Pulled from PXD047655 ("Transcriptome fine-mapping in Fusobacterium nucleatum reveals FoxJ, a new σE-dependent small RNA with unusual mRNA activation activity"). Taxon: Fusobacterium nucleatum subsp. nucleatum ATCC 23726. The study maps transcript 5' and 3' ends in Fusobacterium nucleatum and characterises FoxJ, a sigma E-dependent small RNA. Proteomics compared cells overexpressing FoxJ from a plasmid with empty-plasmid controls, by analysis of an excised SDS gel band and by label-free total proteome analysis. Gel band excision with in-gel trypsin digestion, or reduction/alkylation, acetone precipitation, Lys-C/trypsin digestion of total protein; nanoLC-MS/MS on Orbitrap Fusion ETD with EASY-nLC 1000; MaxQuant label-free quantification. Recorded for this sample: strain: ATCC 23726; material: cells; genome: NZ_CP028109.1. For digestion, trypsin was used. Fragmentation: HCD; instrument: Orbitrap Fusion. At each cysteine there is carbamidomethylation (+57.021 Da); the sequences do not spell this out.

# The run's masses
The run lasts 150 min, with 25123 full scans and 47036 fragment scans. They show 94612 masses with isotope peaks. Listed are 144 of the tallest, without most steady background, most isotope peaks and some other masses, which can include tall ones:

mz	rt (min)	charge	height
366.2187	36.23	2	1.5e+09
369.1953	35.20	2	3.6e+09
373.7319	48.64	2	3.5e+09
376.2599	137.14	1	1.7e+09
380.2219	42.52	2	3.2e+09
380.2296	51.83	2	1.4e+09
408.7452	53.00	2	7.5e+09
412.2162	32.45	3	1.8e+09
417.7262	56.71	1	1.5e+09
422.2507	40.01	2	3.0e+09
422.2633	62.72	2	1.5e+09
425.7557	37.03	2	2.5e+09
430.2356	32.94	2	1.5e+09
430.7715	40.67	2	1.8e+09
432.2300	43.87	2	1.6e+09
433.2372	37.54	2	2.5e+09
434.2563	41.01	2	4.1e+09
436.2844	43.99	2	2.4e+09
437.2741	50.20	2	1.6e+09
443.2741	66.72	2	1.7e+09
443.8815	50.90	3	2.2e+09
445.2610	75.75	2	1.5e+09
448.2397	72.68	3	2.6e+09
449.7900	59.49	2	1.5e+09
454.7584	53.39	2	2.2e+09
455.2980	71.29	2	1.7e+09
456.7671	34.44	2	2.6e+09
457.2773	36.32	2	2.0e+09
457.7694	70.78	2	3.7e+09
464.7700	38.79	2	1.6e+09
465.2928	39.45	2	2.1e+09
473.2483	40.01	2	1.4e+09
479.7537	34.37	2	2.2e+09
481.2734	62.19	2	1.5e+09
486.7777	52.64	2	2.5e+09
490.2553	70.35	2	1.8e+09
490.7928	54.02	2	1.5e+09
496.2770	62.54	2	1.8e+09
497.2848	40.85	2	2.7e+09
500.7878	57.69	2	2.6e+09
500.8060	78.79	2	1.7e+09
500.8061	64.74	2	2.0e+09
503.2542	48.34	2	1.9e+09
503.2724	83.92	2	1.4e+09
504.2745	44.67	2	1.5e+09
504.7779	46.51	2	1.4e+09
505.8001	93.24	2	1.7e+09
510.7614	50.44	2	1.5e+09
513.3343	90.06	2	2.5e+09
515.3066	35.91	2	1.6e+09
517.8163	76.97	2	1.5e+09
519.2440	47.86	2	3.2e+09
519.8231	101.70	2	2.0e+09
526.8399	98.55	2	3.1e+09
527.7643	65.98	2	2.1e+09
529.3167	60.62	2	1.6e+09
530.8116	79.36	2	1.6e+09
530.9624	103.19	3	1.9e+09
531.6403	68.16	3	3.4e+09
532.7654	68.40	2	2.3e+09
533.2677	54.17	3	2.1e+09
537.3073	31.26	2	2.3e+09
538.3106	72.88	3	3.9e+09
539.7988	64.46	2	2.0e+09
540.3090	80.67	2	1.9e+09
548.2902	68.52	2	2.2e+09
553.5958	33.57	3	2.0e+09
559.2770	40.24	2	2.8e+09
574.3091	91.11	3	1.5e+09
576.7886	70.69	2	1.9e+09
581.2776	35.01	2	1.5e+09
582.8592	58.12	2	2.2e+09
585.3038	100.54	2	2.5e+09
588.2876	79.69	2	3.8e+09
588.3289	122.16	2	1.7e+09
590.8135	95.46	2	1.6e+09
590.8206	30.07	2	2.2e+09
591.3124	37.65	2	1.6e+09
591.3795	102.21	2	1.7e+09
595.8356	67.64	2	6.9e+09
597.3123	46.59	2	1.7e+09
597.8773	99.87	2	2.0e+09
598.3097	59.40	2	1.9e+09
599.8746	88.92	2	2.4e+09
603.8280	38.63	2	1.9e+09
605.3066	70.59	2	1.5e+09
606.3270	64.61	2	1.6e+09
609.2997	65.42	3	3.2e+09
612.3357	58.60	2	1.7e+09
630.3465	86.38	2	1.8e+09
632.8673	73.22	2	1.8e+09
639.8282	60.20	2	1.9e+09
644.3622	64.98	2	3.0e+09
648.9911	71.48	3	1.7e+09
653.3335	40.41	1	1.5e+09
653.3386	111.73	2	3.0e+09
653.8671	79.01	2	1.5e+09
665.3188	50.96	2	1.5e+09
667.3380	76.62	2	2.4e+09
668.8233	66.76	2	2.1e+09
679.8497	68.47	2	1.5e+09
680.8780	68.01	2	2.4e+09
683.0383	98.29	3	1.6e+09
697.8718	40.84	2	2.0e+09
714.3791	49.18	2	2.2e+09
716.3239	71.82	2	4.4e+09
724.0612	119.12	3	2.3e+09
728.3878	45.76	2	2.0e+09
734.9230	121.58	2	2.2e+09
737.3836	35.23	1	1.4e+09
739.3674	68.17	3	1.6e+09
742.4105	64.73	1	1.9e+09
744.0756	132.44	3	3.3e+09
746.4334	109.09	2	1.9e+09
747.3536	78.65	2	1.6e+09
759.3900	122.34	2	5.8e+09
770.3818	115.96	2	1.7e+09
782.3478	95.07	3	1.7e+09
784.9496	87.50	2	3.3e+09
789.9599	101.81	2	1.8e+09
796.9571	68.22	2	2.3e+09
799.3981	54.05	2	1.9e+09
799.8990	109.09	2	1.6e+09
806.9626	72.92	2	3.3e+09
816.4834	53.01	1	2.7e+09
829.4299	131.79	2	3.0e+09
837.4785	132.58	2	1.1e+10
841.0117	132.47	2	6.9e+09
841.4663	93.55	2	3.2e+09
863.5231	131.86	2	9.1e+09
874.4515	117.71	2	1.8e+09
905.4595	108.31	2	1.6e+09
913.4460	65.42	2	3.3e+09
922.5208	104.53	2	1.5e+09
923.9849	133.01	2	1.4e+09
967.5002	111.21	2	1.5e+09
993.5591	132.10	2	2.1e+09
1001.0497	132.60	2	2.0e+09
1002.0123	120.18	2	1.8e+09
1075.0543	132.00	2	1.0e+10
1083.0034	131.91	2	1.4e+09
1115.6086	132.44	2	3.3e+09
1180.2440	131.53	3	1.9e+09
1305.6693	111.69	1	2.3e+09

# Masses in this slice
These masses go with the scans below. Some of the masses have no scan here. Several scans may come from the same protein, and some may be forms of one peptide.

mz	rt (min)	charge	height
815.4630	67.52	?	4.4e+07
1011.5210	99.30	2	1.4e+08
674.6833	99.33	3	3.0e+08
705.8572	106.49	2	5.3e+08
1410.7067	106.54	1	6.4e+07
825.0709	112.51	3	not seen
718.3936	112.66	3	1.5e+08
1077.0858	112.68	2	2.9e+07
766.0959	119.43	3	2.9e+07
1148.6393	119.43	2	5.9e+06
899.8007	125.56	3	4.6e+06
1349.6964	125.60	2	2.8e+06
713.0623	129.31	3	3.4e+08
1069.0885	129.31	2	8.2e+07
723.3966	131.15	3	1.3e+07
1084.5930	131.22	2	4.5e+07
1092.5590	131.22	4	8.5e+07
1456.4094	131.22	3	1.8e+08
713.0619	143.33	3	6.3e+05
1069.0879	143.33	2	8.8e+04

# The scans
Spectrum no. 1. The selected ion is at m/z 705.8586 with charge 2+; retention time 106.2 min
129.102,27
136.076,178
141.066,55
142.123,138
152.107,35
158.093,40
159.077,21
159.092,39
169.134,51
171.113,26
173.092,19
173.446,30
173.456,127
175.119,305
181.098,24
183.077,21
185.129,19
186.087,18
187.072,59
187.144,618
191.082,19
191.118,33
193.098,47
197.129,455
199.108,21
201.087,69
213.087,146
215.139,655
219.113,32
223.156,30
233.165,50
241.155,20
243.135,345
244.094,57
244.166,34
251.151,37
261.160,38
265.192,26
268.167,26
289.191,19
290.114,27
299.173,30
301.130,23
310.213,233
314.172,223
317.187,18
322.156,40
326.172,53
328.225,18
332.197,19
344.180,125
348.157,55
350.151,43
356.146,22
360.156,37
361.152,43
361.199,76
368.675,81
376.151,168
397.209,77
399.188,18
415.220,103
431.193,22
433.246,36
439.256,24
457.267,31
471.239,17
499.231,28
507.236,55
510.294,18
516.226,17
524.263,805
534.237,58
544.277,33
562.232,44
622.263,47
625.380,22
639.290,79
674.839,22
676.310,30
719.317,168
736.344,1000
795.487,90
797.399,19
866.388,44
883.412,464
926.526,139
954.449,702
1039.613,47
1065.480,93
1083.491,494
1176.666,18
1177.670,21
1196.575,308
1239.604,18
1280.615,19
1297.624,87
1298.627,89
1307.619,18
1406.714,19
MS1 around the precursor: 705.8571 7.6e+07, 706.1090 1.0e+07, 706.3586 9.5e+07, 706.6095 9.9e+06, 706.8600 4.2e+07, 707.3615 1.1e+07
Peak labels: y1 at 175.12 | y2 at 361.20 | y3 at 524.26 | y4 at 639.29 | y5 at 736.34 | y5^2 at 368.68 | y6 at 883.41 | y7 at 954.45 | y8 at 1083.49 | y9 at 1196.58 | y10 at 1297.62 | b2 at 215.14 | b3 at 328.23 | b4 at 457.27 | y1-NH3 at 158.09 | y3-NH3 at 507.24 | y4-NH3 at 622.26 | y5-NH3 at 719.32 | y6-NH3 at 866.39 | y8-H2O at 1065.48 | b2-H2O at 197.13 | b3-H2O at 310.21 | b4-H2O at 439.26 | b5-H2O at 510.29 | a2 at 187.14 | int. EA-CO at 173.09 | int. EA-H2O at 183.08 | int. AF-CO at 191.12 | int. EA at 201.09 | int. PD at 213.09 | int. AF at 219.11 | int. LE at 243.14 | int. LEA at 314.17 | int. YW-CO at 322.16 | int. TLE-H2O at 326.17 | int. TLE at 344.18 | int. EAF at 348.16 | int. YW at 350.15 | int. FPD at 360.16 | int. PDY at 376.15 | int. TLEA at 415.22 | int. AFPD at 431.19 | int. PDYW at 562.23 | immonium Y at 136.08 | immonium W at 159.09 | y10 iso1 at 1298.63
Leading candidate: ITLEAFPDYWR
P(correct): 99%
From: ABC transporter, substrate-binding protein, family 5 (oppA3, D5RBV3)

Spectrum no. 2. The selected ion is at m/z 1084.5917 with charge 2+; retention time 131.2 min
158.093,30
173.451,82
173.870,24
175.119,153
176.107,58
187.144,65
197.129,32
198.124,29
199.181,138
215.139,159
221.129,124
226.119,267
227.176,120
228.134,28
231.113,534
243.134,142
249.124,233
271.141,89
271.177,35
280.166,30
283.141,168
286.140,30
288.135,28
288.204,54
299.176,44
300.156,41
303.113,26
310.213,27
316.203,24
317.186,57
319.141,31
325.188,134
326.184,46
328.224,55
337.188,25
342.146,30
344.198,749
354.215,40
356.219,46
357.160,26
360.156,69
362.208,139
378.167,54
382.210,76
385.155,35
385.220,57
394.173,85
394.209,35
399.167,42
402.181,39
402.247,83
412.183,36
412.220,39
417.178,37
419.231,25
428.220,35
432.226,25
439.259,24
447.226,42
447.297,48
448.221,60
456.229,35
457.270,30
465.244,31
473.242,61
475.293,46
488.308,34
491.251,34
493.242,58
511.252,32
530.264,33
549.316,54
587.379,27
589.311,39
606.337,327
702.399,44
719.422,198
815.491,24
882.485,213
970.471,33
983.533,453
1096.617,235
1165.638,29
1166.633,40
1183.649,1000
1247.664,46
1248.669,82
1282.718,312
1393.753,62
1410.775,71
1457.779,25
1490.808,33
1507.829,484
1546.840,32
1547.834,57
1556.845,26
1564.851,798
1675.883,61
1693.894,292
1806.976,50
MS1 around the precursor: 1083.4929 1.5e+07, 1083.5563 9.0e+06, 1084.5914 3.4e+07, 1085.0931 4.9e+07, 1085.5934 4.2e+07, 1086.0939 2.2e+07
Peak labels: y1 at 175.12 | y2 at 288.20 | y3 at 402.25 | y4 at 549.32 | y5 at 606.34 | y6 at 719.42 | y7 at 882.49 | y8 at 983.53 | y9 at 1096.62 | y10 at 1183.65 | y11 at 1282.72 | y12 at 1410.78 | y13 at 1507.83 | y14 at 1564.85 | y15 at 1693.89 | y16 at 1806.98 | b2 at 249.12 | b3 at 362.21 | b4 at 475.29 | y1-NH3 at 158.09 | y2-NH3 at 271.18 | y3-NH3 at 385.22 | y5-NH3 at 589.31 | y6-NH3 at 702.40 | y10-H2O at 1165.64 | y10-NH3 at 1166.63 | y12-NH3 at 1393.75 | y13-NH3 at 1490.81 | y14-H2O at 1546.84 | y14-NH3 at 1547.83 | y15-H2O at 1675.88 | b2-H2O at 231.11 | b3-H2O at 344.20 | a2 at 221.13 | a4 at 447.30 | int. TL-CO at 187.14 | int. TL-H2O at 197.13 | int. PQ-CO at 198.12 | int. LL-CO at 199.18 | int. TL at 215.14 | int. PQ at 226.12 | int. LL at 227.18 | int. QV at 228.13 | int. LE at 243.13 | int. GPQ at 283.14 | int. LEG at 300.16 | int. TLL-H2O at 310.21 | int. GFN at 319.14 | int. PQV at 325.19 | int. TLL at 328.22 | int. LLE at 356.22 | int. GPQV at 382.21 | int. EGPQ at 412.18 | int. PQVS at 412.22 | int. LGFN at 432.23 | int. TLLE at 457.27
Leading candidate: FTLLEGPQVSITYLGFNLR
P(correct): 99%
From: ABC transporter, substrate-binding protein, family 5 (oppA3, D5RBV3)

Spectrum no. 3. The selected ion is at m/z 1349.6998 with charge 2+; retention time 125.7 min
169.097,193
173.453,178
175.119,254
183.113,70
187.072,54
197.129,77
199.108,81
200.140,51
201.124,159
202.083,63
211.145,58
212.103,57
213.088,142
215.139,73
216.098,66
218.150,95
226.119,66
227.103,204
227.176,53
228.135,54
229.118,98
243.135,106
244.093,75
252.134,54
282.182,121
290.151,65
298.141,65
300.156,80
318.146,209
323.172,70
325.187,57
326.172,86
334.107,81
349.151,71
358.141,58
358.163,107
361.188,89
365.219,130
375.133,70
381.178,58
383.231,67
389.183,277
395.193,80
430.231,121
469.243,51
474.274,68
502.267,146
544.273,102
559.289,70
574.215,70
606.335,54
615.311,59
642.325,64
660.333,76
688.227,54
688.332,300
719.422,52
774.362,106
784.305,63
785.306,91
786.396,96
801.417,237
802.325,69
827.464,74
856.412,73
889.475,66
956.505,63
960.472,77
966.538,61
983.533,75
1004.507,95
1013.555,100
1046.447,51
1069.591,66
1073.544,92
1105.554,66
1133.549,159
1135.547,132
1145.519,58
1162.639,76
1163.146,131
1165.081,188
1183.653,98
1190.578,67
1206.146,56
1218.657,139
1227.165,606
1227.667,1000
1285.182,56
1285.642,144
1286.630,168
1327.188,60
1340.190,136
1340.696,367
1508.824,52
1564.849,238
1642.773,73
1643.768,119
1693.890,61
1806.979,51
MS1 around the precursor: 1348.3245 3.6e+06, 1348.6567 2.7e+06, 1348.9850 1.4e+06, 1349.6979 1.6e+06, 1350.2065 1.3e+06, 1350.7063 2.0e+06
Peak labels: y1 at 175.12 | y5 at 606.34 | y6 at 719.42 | y8 at 983.53 | y10 at 1183.65 | y14 at 1564.85 | y15 at 1693.89 | y16 at 1806.98 | y20^2 at 1162.64 | y21^2 at 1227.17 | b8 at 1004.51 | b9 at 1133.55 | b10 at 1190.58 | y21-NH3^2 at 1218.66 | a9 at 1105.55 | parent-H2O^2 at 1340.19 | parent-NH3^2 at 1340.70 | int. LEG at 300.16 | int. PQV at 325.19 | y20^2 iso1 at 1163.15 | y21^2 iso1 at 1227.67
Leading candidate: EDERFTLLEGPQVSITYLGFNLR via the M+1 peak
P(correct): 99%
From: ABC transporter, substrate-binding protein, family 5 (oppA3, D5RBV3)

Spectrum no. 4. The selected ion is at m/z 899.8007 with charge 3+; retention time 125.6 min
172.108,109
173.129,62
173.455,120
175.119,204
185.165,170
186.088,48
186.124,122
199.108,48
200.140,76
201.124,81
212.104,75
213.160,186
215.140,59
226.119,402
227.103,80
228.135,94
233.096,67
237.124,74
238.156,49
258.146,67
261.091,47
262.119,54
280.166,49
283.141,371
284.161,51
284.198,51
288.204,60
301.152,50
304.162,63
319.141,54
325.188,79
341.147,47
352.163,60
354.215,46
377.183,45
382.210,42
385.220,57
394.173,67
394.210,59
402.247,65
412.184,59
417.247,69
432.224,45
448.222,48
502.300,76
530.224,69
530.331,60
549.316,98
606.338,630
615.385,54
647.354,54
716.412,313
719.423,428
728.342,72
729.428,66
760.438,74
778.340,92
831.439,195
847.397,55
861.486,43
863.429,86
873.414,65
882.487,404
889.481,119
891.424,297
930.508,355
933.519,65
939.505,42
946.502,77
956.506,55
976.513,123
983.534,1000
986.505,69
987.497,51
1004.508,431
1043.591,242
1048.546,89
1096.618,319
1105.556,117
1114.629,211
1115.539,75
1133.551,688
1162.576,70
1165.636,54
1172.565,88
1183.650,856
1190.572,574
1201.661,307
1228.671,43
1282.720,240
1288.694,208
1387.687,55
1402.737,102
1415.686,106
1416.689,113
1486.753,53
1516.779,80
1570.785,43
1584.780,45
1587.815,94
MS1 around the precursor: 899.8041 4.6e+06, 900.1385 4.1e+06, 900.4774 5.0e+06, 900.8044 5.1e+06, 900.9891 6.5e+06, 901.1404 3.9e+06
Against scan 2, the neutral mass is about 529.21 Da heavier. Shared peaks include that scan's y4, y5, y6, y7, y8, y9, y10 and y11. Shifted by that mass: scan 2's b2 to 778.34 (b6 here), b3 to 891.42 (b7 here), b4 to 1004.51 (b8 here).
Peak labels: y1 at 175.12 | y2 at 288.20 | y3 at 402.25 | y4 at 549.32 | y5 at 606.34 | y6 at 719.42 | y7 at 882.49 | y8 at 983.53 | y9 at 1096.62 | y10 at 1183.65 | y11 at 1282.72 | b4 at 530.22 | b6 at 778.34 | b7 at 891.42 | b8 at 1004.51 | b9 at 1133.55 | b10 at 1190.57 | b12 at 1415.69 | y3-NH3 at 385.22 | y10-H2O at 1165.64 | b7-H2O at 873.41 | b8-H2O at 986.51 | b9-H2O at 1115.54 | b10-H2O at 1172.57 | a7 at 863.43 | a8 at 976.51 | a9 at 1105.56 | a10 at 1162.58 | a12 at 1387.69 | int. SI-CO at 173.13 | int. QV-CO at 200.14 | int. SI at 201.12 | int. TL at 215.14 | int. PQ at 226.12 | int. QV at 228.14 | int. FN at 262.12 | int. GPQ at 283.14 | int. GFN at 319.14 | int. PQV at 325.19 | int. GPQV at 382.21 | int. EGPQ at 412.18 | int. LGFN at 432.22 | b12 iso1 at 1416.69
Leading candidate: EDERFTLLEGPQVSITYLGFNLR
P(correct): 99%
From: ABC transporter, substrate-binding protein, family 5 (oppA3, D5RBV3)

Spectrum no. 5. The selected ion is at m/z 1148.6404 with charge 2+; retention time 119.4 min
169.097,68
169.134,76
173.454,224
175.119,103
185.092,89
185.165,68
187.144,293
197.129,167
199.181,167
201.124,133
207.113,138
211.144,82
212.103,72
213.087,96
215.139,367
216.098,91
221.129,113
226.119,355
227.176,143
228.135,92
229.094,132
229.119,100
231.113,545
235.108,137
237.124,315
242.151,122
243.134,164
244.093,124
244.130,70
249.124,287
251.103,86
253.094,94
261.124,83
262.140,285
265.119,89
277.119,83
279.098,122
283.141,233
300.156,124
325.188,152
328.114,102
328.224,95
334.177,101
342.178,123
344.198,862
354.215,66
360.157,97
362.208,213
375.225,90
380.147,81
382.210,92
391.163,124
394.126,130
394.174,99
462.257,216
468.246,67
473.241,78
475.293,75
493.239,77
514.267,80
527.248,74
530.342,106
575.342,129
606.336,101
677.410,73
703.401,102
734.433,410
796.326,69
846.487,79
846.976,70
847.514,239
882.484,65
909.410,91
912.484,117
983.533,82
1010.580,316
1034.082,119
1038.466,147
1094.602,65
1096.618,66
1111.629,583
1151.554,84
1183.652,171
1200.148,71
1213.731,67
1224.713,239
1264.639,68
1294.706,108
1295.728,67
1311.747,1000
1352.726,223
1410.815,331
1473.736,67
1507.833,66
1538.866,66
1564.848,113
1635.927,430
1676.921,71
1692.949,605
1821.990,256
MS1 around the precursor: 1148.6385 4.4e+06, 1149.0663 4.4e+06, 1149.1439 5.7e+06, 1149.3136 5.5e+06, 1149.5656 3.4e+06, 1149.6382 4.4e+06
Compared with scan 2, the neutral mass is about 128.10 Da heavier. Shared peaks include scan 2's b2, b3 and b4. Shifted by that mass: that scan's y3 to 530.34 (y4 here), y4 to 677.41 (y5 here), y5 to 734.43 (y6 here), y6 to 847.51 (y7 here), y7 to 1010.58 (y8 here).
Peak labels: y4 at 530.34 | y5 at 677.41 | y6 at 734.43 | y7 at 847.51 | y8 at 1010.58 | y9 at 1111.63 | y10 at 1224.71 | y11 at 1311.75 | y12 at 1410.82 | y13 at 1538.87 | y14 at 1635.93 | y15 at 1692.95 | y15^2 at 846.98 | y16 at 1821.99 | b2 at 249.12 | b3 at 362.21 | b4 at 475.29 | y9-NH3 at 1094.60 | b2-H2O at 231.11 | b3-H2O at 344.20 | a2 at 221.13 | int. LL-CO at 199.18 | int. SI at 201.12 | int. PQ at 226.12 | int. LL at 227.18 | int. QV at 228.14 | int. TY-CO at 237.12 | int. LE at 243.13 | int. TY at 265.12 | int. GPQ at 283.14 | int. LEG at 300.16 | int. PQV at 325.19 | int. TLL at 328.22 | int. YLG at 334.18 | int. GPQV at 382.21
Leading candidate: FTLLEGPQVSITYLGFNLRK
P(correct): 99%
From: ABC transporter, substrate-binding protein, family 5 (oppA3, D5RBV3)
Another precursor seems to contribute: LTYDDSTNEFVITDHDNNVTTEPATQEVLDRLQIQLSLDK (4+, m/z 1148.57): b2 at 215.14 | y2 at 262.14 | y3 at 375.23 | y4 at 462.26 | y5 at 575.34 | y6 at 703.40 | y10 at 1213.73

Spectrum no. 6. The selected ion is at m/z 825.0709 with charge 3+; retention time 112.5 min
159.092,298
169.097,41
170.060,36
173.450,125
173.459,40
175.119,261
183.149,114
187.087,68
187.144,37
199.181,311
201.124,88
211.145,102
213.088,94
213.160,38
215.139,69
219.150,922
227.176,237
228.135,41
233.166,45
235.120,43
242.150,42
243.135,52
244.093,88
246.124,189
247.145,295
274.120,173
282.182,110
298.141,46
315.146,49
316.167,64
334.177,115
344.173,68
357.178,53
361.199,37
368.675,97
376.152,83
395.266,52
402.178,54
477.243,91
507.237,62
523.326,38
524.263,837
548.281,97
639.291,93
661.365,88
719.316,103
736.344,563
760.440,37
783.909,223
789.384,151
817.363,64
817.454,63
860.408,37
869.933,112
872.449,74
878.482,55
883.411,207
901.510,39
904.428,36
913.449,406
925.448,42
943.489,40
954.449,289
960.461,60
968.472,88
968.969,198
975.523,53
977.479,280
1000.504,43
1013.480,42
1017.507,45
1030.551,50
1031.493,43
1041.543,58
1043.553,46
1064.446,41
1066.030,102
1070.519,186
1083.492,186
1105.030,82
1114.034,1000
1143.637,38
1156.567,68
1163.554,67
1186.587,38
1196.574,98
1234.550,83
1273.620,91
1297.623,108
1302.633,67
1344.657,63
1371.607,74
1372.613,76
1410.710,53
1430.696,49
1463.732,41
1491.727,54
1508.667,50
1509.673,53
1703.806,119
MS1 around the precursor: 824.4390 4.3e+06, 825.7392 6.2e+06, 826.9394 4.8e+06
Relative to scan 1, this peptide measures about 1062.49 Da heavier. Recurring here: that scan's y4, y5, y5^2, y6, y7, y8, y9 and y10.
Peak labels: y1 at 175.12 | y2 at 361.20 | y3 at 524.26 | y4 at 639.29 | y5 at 736.34 | y5^2 at 368.68 | y6 at 883.41 | y7 at 954.45 | y8 at 1083.49 | y9 at 1196.57 | y10 at 1297.62 | y11 at 1410.71 | y12^2 at 783.91 | y14^2 at 869.93 | y15^2 at 913.45 | y16^2 at 977.48 | y17^2 at 1070.52 | y18^2 at 1114.03 | b2 at 247.15 | b3 at 334.18 | y2-NH3 at 344.17 | y3-NH3 at 507.24 | y5-NH3 at 719.32 | y16-H2O^2 at 968.47 | y16-NH3^2 at 968.97 | y18-H2O^2 at 1105.03 | b3-H2O at 316.17 | a2 at 219.15 | int. IT-CO at 187.14 | int. PD at 213.09 | int. IT at 215.14 | int. LE at 243.14 | int. SW-CO at 246.12 | int. SW at 274.12 | int. WQ at 315.15 | int. PDY at 376.15 | int. SWQ at 402.18 | immonium W at 159.09
Leading candidate: FVSWQSGDRITLEAFPDYWR
P(correct): 99%
From: ABC transporter, substrate-binding protein, family 5 (oppA3, D5RBV3)

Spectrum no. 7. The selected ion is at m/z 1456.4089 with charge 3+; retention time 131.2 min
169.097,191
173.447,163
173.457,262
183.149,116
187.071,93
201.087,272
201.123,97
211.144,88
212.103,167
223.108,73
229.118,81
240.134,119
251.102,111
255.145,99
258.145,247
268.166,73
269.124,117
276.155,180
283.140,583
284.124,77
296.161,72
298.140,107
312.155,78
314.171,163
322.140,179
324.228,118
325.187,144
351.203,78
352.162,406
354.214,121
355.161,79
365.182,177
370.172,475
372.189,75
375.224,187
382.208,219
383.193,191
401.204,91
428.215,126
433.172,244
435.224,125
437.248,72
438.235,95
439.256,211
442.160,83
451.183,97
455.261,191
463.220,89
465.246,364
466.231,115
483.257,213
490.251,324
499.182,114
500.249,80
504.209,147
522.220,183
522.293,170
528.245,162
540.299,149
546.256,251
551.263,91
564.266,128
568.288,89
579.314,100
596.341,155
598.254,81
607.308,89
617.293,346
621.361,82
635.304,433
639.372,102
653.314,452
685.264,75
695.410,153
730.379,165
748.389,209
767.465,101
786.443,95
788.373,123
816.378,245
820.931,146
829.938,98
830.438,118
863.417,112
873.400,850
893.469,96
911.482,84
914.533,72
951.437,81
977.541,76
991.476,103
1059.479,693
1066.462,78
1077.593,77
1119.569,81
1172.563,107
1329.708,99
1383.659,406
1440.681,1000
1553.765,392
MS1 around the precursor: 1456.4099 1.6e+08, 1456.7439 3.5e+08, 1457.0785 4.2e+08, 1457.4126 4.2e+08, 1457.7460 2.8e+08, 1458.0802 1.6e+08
Peak labels: y2 at 276.16 | y3 at 375.22 | y4 at 490.25 | y5 at 653.31 | y6 at 816.38 | y7 at 873.40 | y8 at 1059.48 | y9 at 1172.56 | y11 at 1383.66 | y12 at 1440.68 | y13 at 1553.77 | b2 at 201.09 | b3 at 314.17 | b4 at 401.20 | b5 at 564.27 | b6 at 635.30 | b7 at 748.39 | b8 at 863.42 | b9 at 991.48 | b10 at 1119.57 | b12 at 1329.71 | b15^2 at 829.94 | y2-H2O at 258.15 | b3-H2O at 296.16 | b4-H2O at 383.19 | b5-H2O at 546.26 | b6-H2O at 617.29 | b7-H2O at 730.38 | b15-H2O^2 at 820.93 | a6 at 607.31 | int. PA at 169.10 | int. PI-CO at 183.15 | int. GE at 187.07 | int. IS at 201.12 | int. PI at 211.14 | int. PN at 212.10 | int. SY-CO at 223.11 | int. ID at 229.12 | int. SY at 251.10 | int. IGP at 268.17 | int. GPN at 269.12 | int. PAN at 283.14 | int. GEP at 284.12 | int. EPA at 298.14 | int. SYA at 322.14 | int. PII at 324.23 | int. PNI at 325.19 | int. QKP at 354.21 | int. AGEP at 355.16 | int. PANS at 370.17 | int. DQK at 372.19 | int. IGPN at 382.21 | int. AIDQ at 428.22 | int. AISY at 435.22 | int. PIID at 439.26 | int. YYD at 442.16 | int. YAID at 463.22 | int. PANSI at 483.26 | int. GYYD at 499.18 | int. PNIWG at 568.29 | int. PANSII at 596.34 | int. PIIDTV at 639.37 | b15^2 iso1 at 830.44
Leading candidate: EAISYAIDQKPIIDTVFLGAGEPANSIIGPNIWGYYDVEK
P(correct): 99%
From: ABC transporter, substrate-binding protein, family 5 (oppA3, D5RBV3)

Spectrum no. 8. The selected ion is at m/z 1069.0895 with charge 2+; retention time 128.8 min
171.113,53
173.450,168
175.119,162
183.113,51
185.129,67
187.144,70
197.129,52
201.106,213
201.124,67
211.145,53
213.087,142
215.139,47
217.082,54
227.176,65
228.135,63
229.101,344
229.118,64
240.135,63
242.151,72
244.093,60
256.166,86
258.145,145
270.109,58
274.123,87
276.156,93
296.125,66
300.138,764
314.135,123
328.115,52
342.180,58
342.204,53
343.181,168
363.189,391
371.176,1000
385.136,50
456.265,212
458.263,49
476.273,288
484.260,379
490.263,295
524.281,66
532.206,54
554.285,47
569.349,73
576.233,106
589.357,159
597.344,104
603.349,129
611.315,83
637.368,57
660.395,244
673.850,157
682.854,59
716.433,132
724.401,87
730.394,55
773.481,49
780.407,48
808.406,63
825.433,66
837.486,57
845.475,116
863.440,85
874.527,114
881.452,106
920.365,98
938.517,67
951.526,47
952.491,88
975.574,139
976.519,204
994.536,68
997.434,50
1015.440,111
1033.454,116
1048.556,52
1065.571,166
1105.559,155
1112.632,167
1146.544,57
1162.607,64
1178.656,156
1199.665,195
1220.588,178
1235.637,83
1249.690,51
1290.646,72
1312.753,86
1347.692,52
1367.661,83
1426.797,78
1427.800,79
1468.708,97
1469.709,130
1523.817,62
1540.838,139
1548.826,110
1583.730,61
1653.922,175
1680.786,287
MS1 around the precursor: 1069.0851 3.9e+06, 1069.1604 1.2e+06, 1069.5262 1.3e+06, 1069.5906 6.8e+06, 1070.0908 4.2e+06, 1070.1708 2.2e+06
Peak labels: y2 at 276.16 | y3 at 363.19 | y4 at 476.27 | y5 at 589.36 | y6 at 660.40 | y7 at 773.48 | y8 at 874.53 | y9 at 975.57 | y10 at 1112.63 | y11 at 1199.67 | y12 at 1312.75 | y13 at 1426.80 | y14 at 1540.84 | y15 at 1653.92 | b2 at 229.10 | b3 at 300.14 | b4 at 371.18 | b5 at 484.26 | b6 at 597.34 | b8 at 825.43 | b9 at 938.52 | b11 at 1162.61 | b13^2 at 682.85 | b15 at 1548.83 | y2-H2O at 258.15 | y4-H2O at 458.26 | y14-NH3 at 1523.82 | b8-NH3 at 808.41 | b13-H2O^2 at 673.85 | b14-H2O^2 at 730.39 | a2 at 201.11 | a4 at 343.18 | a5 at 456.27 | a6 at 569.35 | int. LS-H2O at 183.11 | int. AI at 185.13 | int. TI-CO at 187.14 | int. TI-H2O at 197.13 | int. LS at 201.12 | int. TI at 215.14 | int. SE at 217.08 | int. IL at 227.18 | int. LN at 228.14 | int. AAI at 256.17 | int. MAA at 274.12 | int. LNN at 342.18 | y13 iso1 at 1427.80
Leading candidate: PMAAILNNLSHTTIAILSEK
P(correct): 99%
From: ABC transporter, substrate-binding protein, family 5 (oppA3, D5RBV3)

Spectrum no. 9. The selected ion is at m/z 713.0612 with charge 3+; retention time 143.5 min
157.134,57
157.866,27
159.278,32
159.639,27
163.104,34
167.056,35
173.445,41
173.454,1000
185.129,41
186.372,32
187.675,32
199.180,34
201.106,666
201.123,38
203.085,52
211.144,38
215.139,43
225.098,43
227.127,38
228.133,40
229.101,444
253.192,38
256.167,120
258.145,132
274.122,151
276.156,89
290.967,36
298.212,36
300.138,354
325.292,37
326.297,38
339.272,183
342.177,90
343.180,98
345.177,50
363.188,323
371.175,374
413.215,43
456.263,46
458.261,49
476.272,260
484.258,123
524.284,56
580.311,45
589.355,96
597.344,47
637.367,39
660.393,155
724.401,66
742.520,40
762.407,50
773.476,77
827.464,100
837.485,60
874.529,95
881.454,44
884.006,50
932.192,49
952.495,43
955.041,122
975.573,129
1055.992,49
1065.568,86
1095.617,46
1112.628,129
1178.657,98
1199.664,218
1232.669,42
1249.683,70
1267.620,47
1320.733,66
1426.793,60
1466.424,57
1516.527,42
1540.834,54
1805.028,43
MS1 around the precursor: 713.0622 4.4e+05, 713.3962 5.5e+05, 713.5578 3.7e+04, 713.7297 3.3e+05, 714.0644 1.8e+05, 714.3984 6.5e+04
The same neutral mass as scan 8, in a different charge state, but 15 min later. Recurring here: scan 8's y6, y7, y8, y9, y10, y11, y13 and y14.
Peak labels: y2 at 276.16 | y3 at 363.19 | y4 at 476.27 | y5 at 589.36 | y6 at 660.39 | y7 at 773.48 | y8 at 874.53 | y9 at 975.57 | y10 at 1112.63 | y11 at 1199.66 | y13 at 1426.79 | y14 at 1540.83 | y15^2 at 827.46 | y16^2 at 884.01 | y18^2 at 955.04 | b2 at 229.10 | b3 at 300.14 | b4 at 371.18 | b5 at 484.26 | b6 at 597.34 | y2-H2O at 258.15 | y3-H2O at 345.18 | y4-H2O at 458.26 | y14-NH3^2 at 762.41 | a2 at 201.11 | a4 at 343.18 | a5 at 456.26 | int. AI-CO at 157.13 | int. AI at 185.13 | int. LS at 201.12 | int. MA at 203.09 | int. TI at 215.14 | int. SH at 225.10 | int. LN at 228.13 | int. AAI at 256.17 | int. MAA at 274.12 | int. AIL at 298.21 | int. LNN at 342.18
Leading candidate: PMAAILNNLSHTTIAILSEK
P(correct): 99%
From: ABC transporter, substrate-binding protein, family 5 (oppA3, D5RBV3)

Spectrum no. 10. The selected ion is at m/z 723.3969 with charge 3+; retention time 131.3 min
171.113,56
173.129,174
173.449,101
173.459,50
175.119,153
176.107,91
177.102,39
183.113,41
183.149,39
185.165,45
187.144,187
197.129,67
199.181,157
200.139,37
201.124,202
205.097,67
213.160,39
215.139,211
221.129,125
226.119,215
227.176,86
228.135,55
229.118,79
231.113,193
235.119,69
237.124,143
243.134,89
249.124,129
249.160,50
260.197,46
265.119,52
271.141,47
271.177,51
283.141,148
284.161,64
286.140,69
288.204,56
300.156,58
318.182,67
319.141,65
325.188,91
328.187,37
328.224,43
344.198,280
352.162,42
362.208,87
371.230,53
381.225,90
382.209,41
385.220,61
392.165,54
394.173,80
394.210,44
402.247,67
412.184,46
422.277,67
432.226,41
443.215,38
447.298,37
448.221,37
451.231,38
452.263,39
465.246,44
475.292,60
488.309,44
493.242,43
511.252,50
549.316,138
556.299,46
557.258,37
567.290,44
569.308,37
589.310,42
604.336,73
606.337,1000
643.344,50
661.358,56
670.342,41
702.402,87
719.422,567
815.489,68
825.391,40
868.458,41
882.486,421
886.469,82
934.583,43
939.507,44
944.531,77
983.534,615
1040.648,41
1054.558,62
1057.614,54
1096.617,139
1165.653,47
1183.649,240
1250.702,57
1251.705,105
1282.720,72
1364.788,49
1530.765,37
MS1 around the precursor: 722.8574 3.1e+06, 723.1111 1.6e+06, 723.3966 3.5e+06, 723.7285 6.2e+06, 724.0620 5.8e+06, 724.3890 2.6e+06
The same neutral mass as scan 2, in a different charge state and at about the same time. The peaks in common include that scan's y4, y5, y6, y7, y8, y9, y10 and y11.
Peak labels: y1 at 175.12 | y2 at 288.20 | y3 at 402.25 | y4 at 549.32 | y5 at 606.34 | y6 at 719.42 | y7 at 882.49 | y8 at 983.53 | y9 at 1096.62 | y10 at 1183.65 | y11 at 1282.72 | b2 at 249.12 | b3 at 362.21 | b4 at 475.29 | b5 at 604.34 | b6 at 661.36 | b8 at 886.47 | y2-NH3 at 271.18 | y3-NH3 at 385.22 | y5-NH3 at 589.31 | b2-H2O at 231.11 | b3-H2O at 344.20 | b6-H2O at 643.34 | b8-H2O at 868.46 | b10-H2O at 1054.56 | a2 at 221.13 | a4 at 447.30 | int. LG at 171.11 | int. SI-CO at 173.13 | int. SI-H2O at 183.11 | int. TL-CO at 187.14 | int. TL-H2O at 197.13 | int. LL-CO at 199.18 | int. QV-CO at 200.14 | int. SI at 201.12 | int. TL at 215.14 | int. PQ at 226.12 | int. LL at 227.18 | int. QV at 228.14 | int. TY-CO at 237.12 | int. LE at 243.13 | int. TY at 265.12 | int. GPQ at 283.14 | int. LEG at 300.16 | int. GFN at 319.14 | int. PQV at 325.19 | int. TLL at 328.22 | int. GPQV at 382.21 | int. EGPQ at 412.18 | int. LGFN at 432.23
Leading candidate: FTLLEGPQVSITYLGFNLR
P(correct): 99%
From: ABC transporter, substrate-binding protein, family 5 (oppA3, D5RBV3)
Another precursor seems to contribute: FGIVEGLMTTIHAYTNDQNTLDAPHK (4+, m/z 722.36): b2 at 205.10 | b3 at 318.18 | y3 at 381.23 | y4 at 452.26 | y5 at 567.29

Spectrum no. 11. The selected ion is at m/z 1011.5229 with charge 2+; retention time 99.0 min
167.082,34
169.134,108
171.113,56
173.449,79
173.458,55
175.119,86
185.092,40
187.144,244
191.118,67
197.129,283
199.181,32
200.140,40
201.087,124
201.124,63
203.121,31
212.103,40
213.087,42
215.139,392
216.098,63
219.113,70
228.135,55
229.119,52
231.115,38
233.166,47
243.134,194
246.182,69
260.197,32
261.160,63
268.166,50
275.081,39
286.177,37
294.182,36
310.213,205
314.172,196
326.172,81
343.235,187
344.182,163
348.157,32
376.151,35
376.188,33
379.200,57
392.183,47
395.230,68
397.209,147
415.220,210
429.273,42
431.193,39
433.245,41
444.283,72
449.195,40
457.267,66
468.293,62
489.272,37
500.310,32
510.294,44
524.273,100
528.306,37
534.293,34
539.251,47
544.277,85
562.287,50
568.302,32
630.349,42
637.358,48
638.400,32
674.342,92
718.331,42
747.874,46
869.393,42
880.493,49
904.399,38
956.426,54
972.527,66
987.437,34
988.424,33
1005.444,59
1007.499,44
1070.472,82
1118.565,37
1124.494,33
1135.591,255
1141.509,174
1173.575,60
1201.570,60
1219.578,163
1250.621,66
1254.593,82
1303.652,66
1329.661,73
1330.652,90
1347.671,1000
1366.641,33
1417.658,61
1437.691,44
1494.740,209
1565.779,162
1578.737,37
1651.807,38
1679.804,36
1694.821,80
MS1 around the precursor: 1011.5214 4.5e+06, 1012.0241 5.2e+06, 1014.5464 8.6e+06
Relative to scan 1, the neutral mass is about 611.33 Da heavier. The peaks in common include that scan's b2 and b4. Shifted by that mass, divided by the ion's charge: scan 1's y2 to 972.53 (y8 here), y3 to 1135.59 (y9 here), y4 to 1250.62 (y10 here), y5 to 1347.67 (y11 here), y5^2 to 674.34 (y11^2 here).
Peak labels: y2 at 246.18 | y3 at 343.24 | y4 at 444.28 | y6 at 630.35 | y8 at 972.53 | y9 at 1135.59 | y9^2 at 568.30 | y10 at 1250.62 | y11 at 1347.67 | y11^2 at 674.34 | y12 at 1494.74 | y12^2 at 747.87 | y13 at 1565.78 | y14 at 1694.82 | b2 at 215.14 | b4 at 457.27 | b5 at 528.31 | b14 at 1679.80 | y9-NH3 at 1118.57 | y11-H2O at 1329.66 | y11-NH3 at 1330.65 | b2-H2O at 197.13 | b3-H2O at 310.21 | b5-H2O at 510.29 | a2 at 187.14 | a4 at 429.27 | a5 at 500.31 | a14 at 1651.81 | int. PD-CO at 185.09 | int. AF-CO at 191.12 | int. EA at 201.09 | int. PD at 213.09 | int. AF at 219.11 | int. LE at 243.13 | int. LEA at 314.17 | int. TLE-H2O at 326.17 | int. TLE at 344.18 | int. EAF at 348.16 | int. PDY at 376.15 | int. TLEA at 415.22 | int. AFPD at 431.19 | int. PDYWR at 718.33
Leading candidate: ITLEAFPDYWRGETPVK
P(correct): 99%
From: ABC transporter, substrate-binding protein, family 5 (oppA3, D5RBV3)

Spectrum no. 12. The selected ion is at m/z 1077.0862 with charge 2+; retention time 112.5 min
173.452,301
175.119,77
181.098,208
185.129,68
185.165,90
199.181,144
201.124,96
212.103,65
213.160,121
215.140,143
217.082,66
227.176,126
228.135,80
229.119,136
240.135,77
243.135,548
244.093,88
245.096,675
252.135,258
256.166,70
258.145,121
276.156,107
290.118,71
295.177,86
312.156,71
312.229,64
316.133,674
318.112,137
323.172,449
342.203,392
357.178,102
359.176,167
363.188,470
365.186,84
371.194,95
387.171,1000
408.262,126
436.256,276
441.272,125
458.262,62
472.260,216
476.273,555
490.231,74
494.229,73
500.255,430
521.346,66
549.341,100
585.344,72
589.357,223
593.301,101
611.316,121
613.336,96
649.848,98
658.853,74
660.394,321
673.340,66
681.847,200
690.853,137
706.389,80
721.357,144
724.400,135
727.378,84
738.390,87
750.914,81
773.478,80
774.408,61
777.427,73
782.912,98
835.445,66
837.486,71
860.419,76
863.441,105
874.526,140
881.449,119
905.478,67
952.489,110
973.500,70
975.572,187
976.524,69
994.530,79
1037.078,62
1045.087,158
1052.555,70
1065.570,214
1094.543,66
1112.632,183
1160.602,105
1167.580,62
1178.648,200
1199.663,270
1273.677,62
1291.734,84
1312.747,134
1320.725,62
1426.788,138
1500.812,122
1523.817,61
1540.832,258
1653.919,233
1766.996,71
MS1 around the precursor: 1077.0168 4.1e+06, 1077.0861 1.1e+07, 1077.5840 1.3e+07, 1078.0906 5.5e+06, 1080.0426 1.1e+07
Relative to scan 8, the neutral mass is about 15.99 Da heavier. Shared peaks include scan 8's y8, y9, y10, y11, y12, y13, y14 and y15. Shifted by that mass: that scan's b2 to 245.10, b3 to 316.13, b4 to 387.17, b5 to 500.26, b6 to 613.34.
Peak labels: y2 at 276.16 | y3 at 363.19 | y4 at 476.27 | y5 at 589.36 | y6 at 660.39 | y7 at 773.48 | y8 at 874.53 | y9 at 975.57 | y10 at 1112.63 | y11 at 1199.66 | y12 at 1312.75 | y13 at 1426.79 | y14 at 1540.83 | y15 at 1653.92 | y16 at 1767.00 | b2 at 245.10 | b3 at 316.13 | b4 at 387.17 | b5 at 500.26 | b6 at 613.34 | b7 at 727.38 | b13^2 at 690.85 | b15^2 at 782.91 | y2-H2O at 258.15 | y4-H2O at 458.26 | y14-NH3 at 1523.82 | b2-CH4SO at 181.10 | b3-CH4SO at 252.14 | b4-CH4SO at 323.17 | b5-CH4SO at 436.26 | b6-CH4SO at 549.34 | b8-CH4SO at 777.43 | b13-H2O^2 at 681.85 | b14-H2O^2 at 738.39 | b15-CH4SO at 1500.81 | a4 at 359.18 | a5 at 472.26 | a6 at 585.34 | parent-CH4SO^2 at 1045.09 | int. AI at 185.13 | int. IL-CO at 199.18 | int. LS at 201.12 | int. TI at 215.14 | int. SE at 217.08 | int. IL at 227.18 | int. LN at 228.14 | int. AAI at 256.17 | int. M(+15.99)AA at 290.12
Leading candidate: PM(+15.99)AAILNNLSHTTIAILSEK
P(correct): 99%
From: ABC transporter, substrate-binding protein, family 5 (oppA3, D5RBV3)

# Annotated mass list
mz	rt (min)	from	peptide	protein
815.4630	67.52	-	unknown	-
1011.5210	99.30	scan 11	ITLEAFPDYWRGETPVK	oppA3
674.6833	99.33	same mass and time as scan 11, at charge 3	ITLEAFPDYWRGETPVK	oppA3
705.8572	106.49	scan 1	ITLEAFPDYWR	oppA3
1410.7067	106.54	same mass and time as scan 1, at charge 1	ITLEAFPDYWR	oppA3
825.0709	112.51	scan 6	FVSWQSGDRITLEAFPDYWR	oppA3
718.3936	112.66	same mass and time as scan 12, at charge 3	PM(+15.99)AAILNNLSHTTIAILSEK	oppA3
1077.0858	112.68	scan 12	PM(+15.99)AAILNNLSHTTIAILSEK	oppA3
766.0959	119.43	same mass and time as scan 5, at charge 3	FTLLEGPQVSITYLGFNLRK	oppA3
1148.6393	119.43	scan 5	FTLLEGPQVSITYLGFNLRK	oppA3
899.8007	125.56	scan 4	EDERFTLLEGPQVSITYLGFNLR	oppA3
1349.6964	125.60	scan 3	EDERFTLLEGPQVSITYLGFNLR via the M+1 peak	oppA3
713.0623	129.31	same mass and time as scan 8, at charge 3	PMAAILNNLSHTTIAILSEK	oppA3
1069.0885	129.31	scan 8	PMAAILNNLSHTTIAILSEK	oppA3
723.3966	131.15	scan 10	FTLLEGPQVSITYLGFNLR	oppA3
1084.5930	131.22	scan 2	FTLLEGPQVSITYLGFNLR	oppA3
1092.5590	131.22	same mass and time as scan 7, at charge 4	EAISYAIDQKPIIDTVFLGAGEPANSIIGPNIWGYYDVEK	oppA3
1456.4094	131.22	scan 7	EAISYAIDQKPIIDTVFLGAGEPANSIIGPNIWGYYDVEK	oppA3
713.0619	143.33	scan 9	PMAAILNNLSHTTIAILSEK	oppA3
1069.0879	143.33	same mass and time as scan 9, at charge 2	PMAAILNNLSHTTIAILSEK	oppA3

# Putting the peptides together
- Scans 1, 2, 3, 4, 5, 6, 7, 8, 9, 10, 11 and 12: 8 peptides of ABC transporter, substrate-binding protein, family 5 (oppA3, D5RBV3). These scans cover residues 156-175, 196-221, 259-282 and 292-331 of its 511 residues.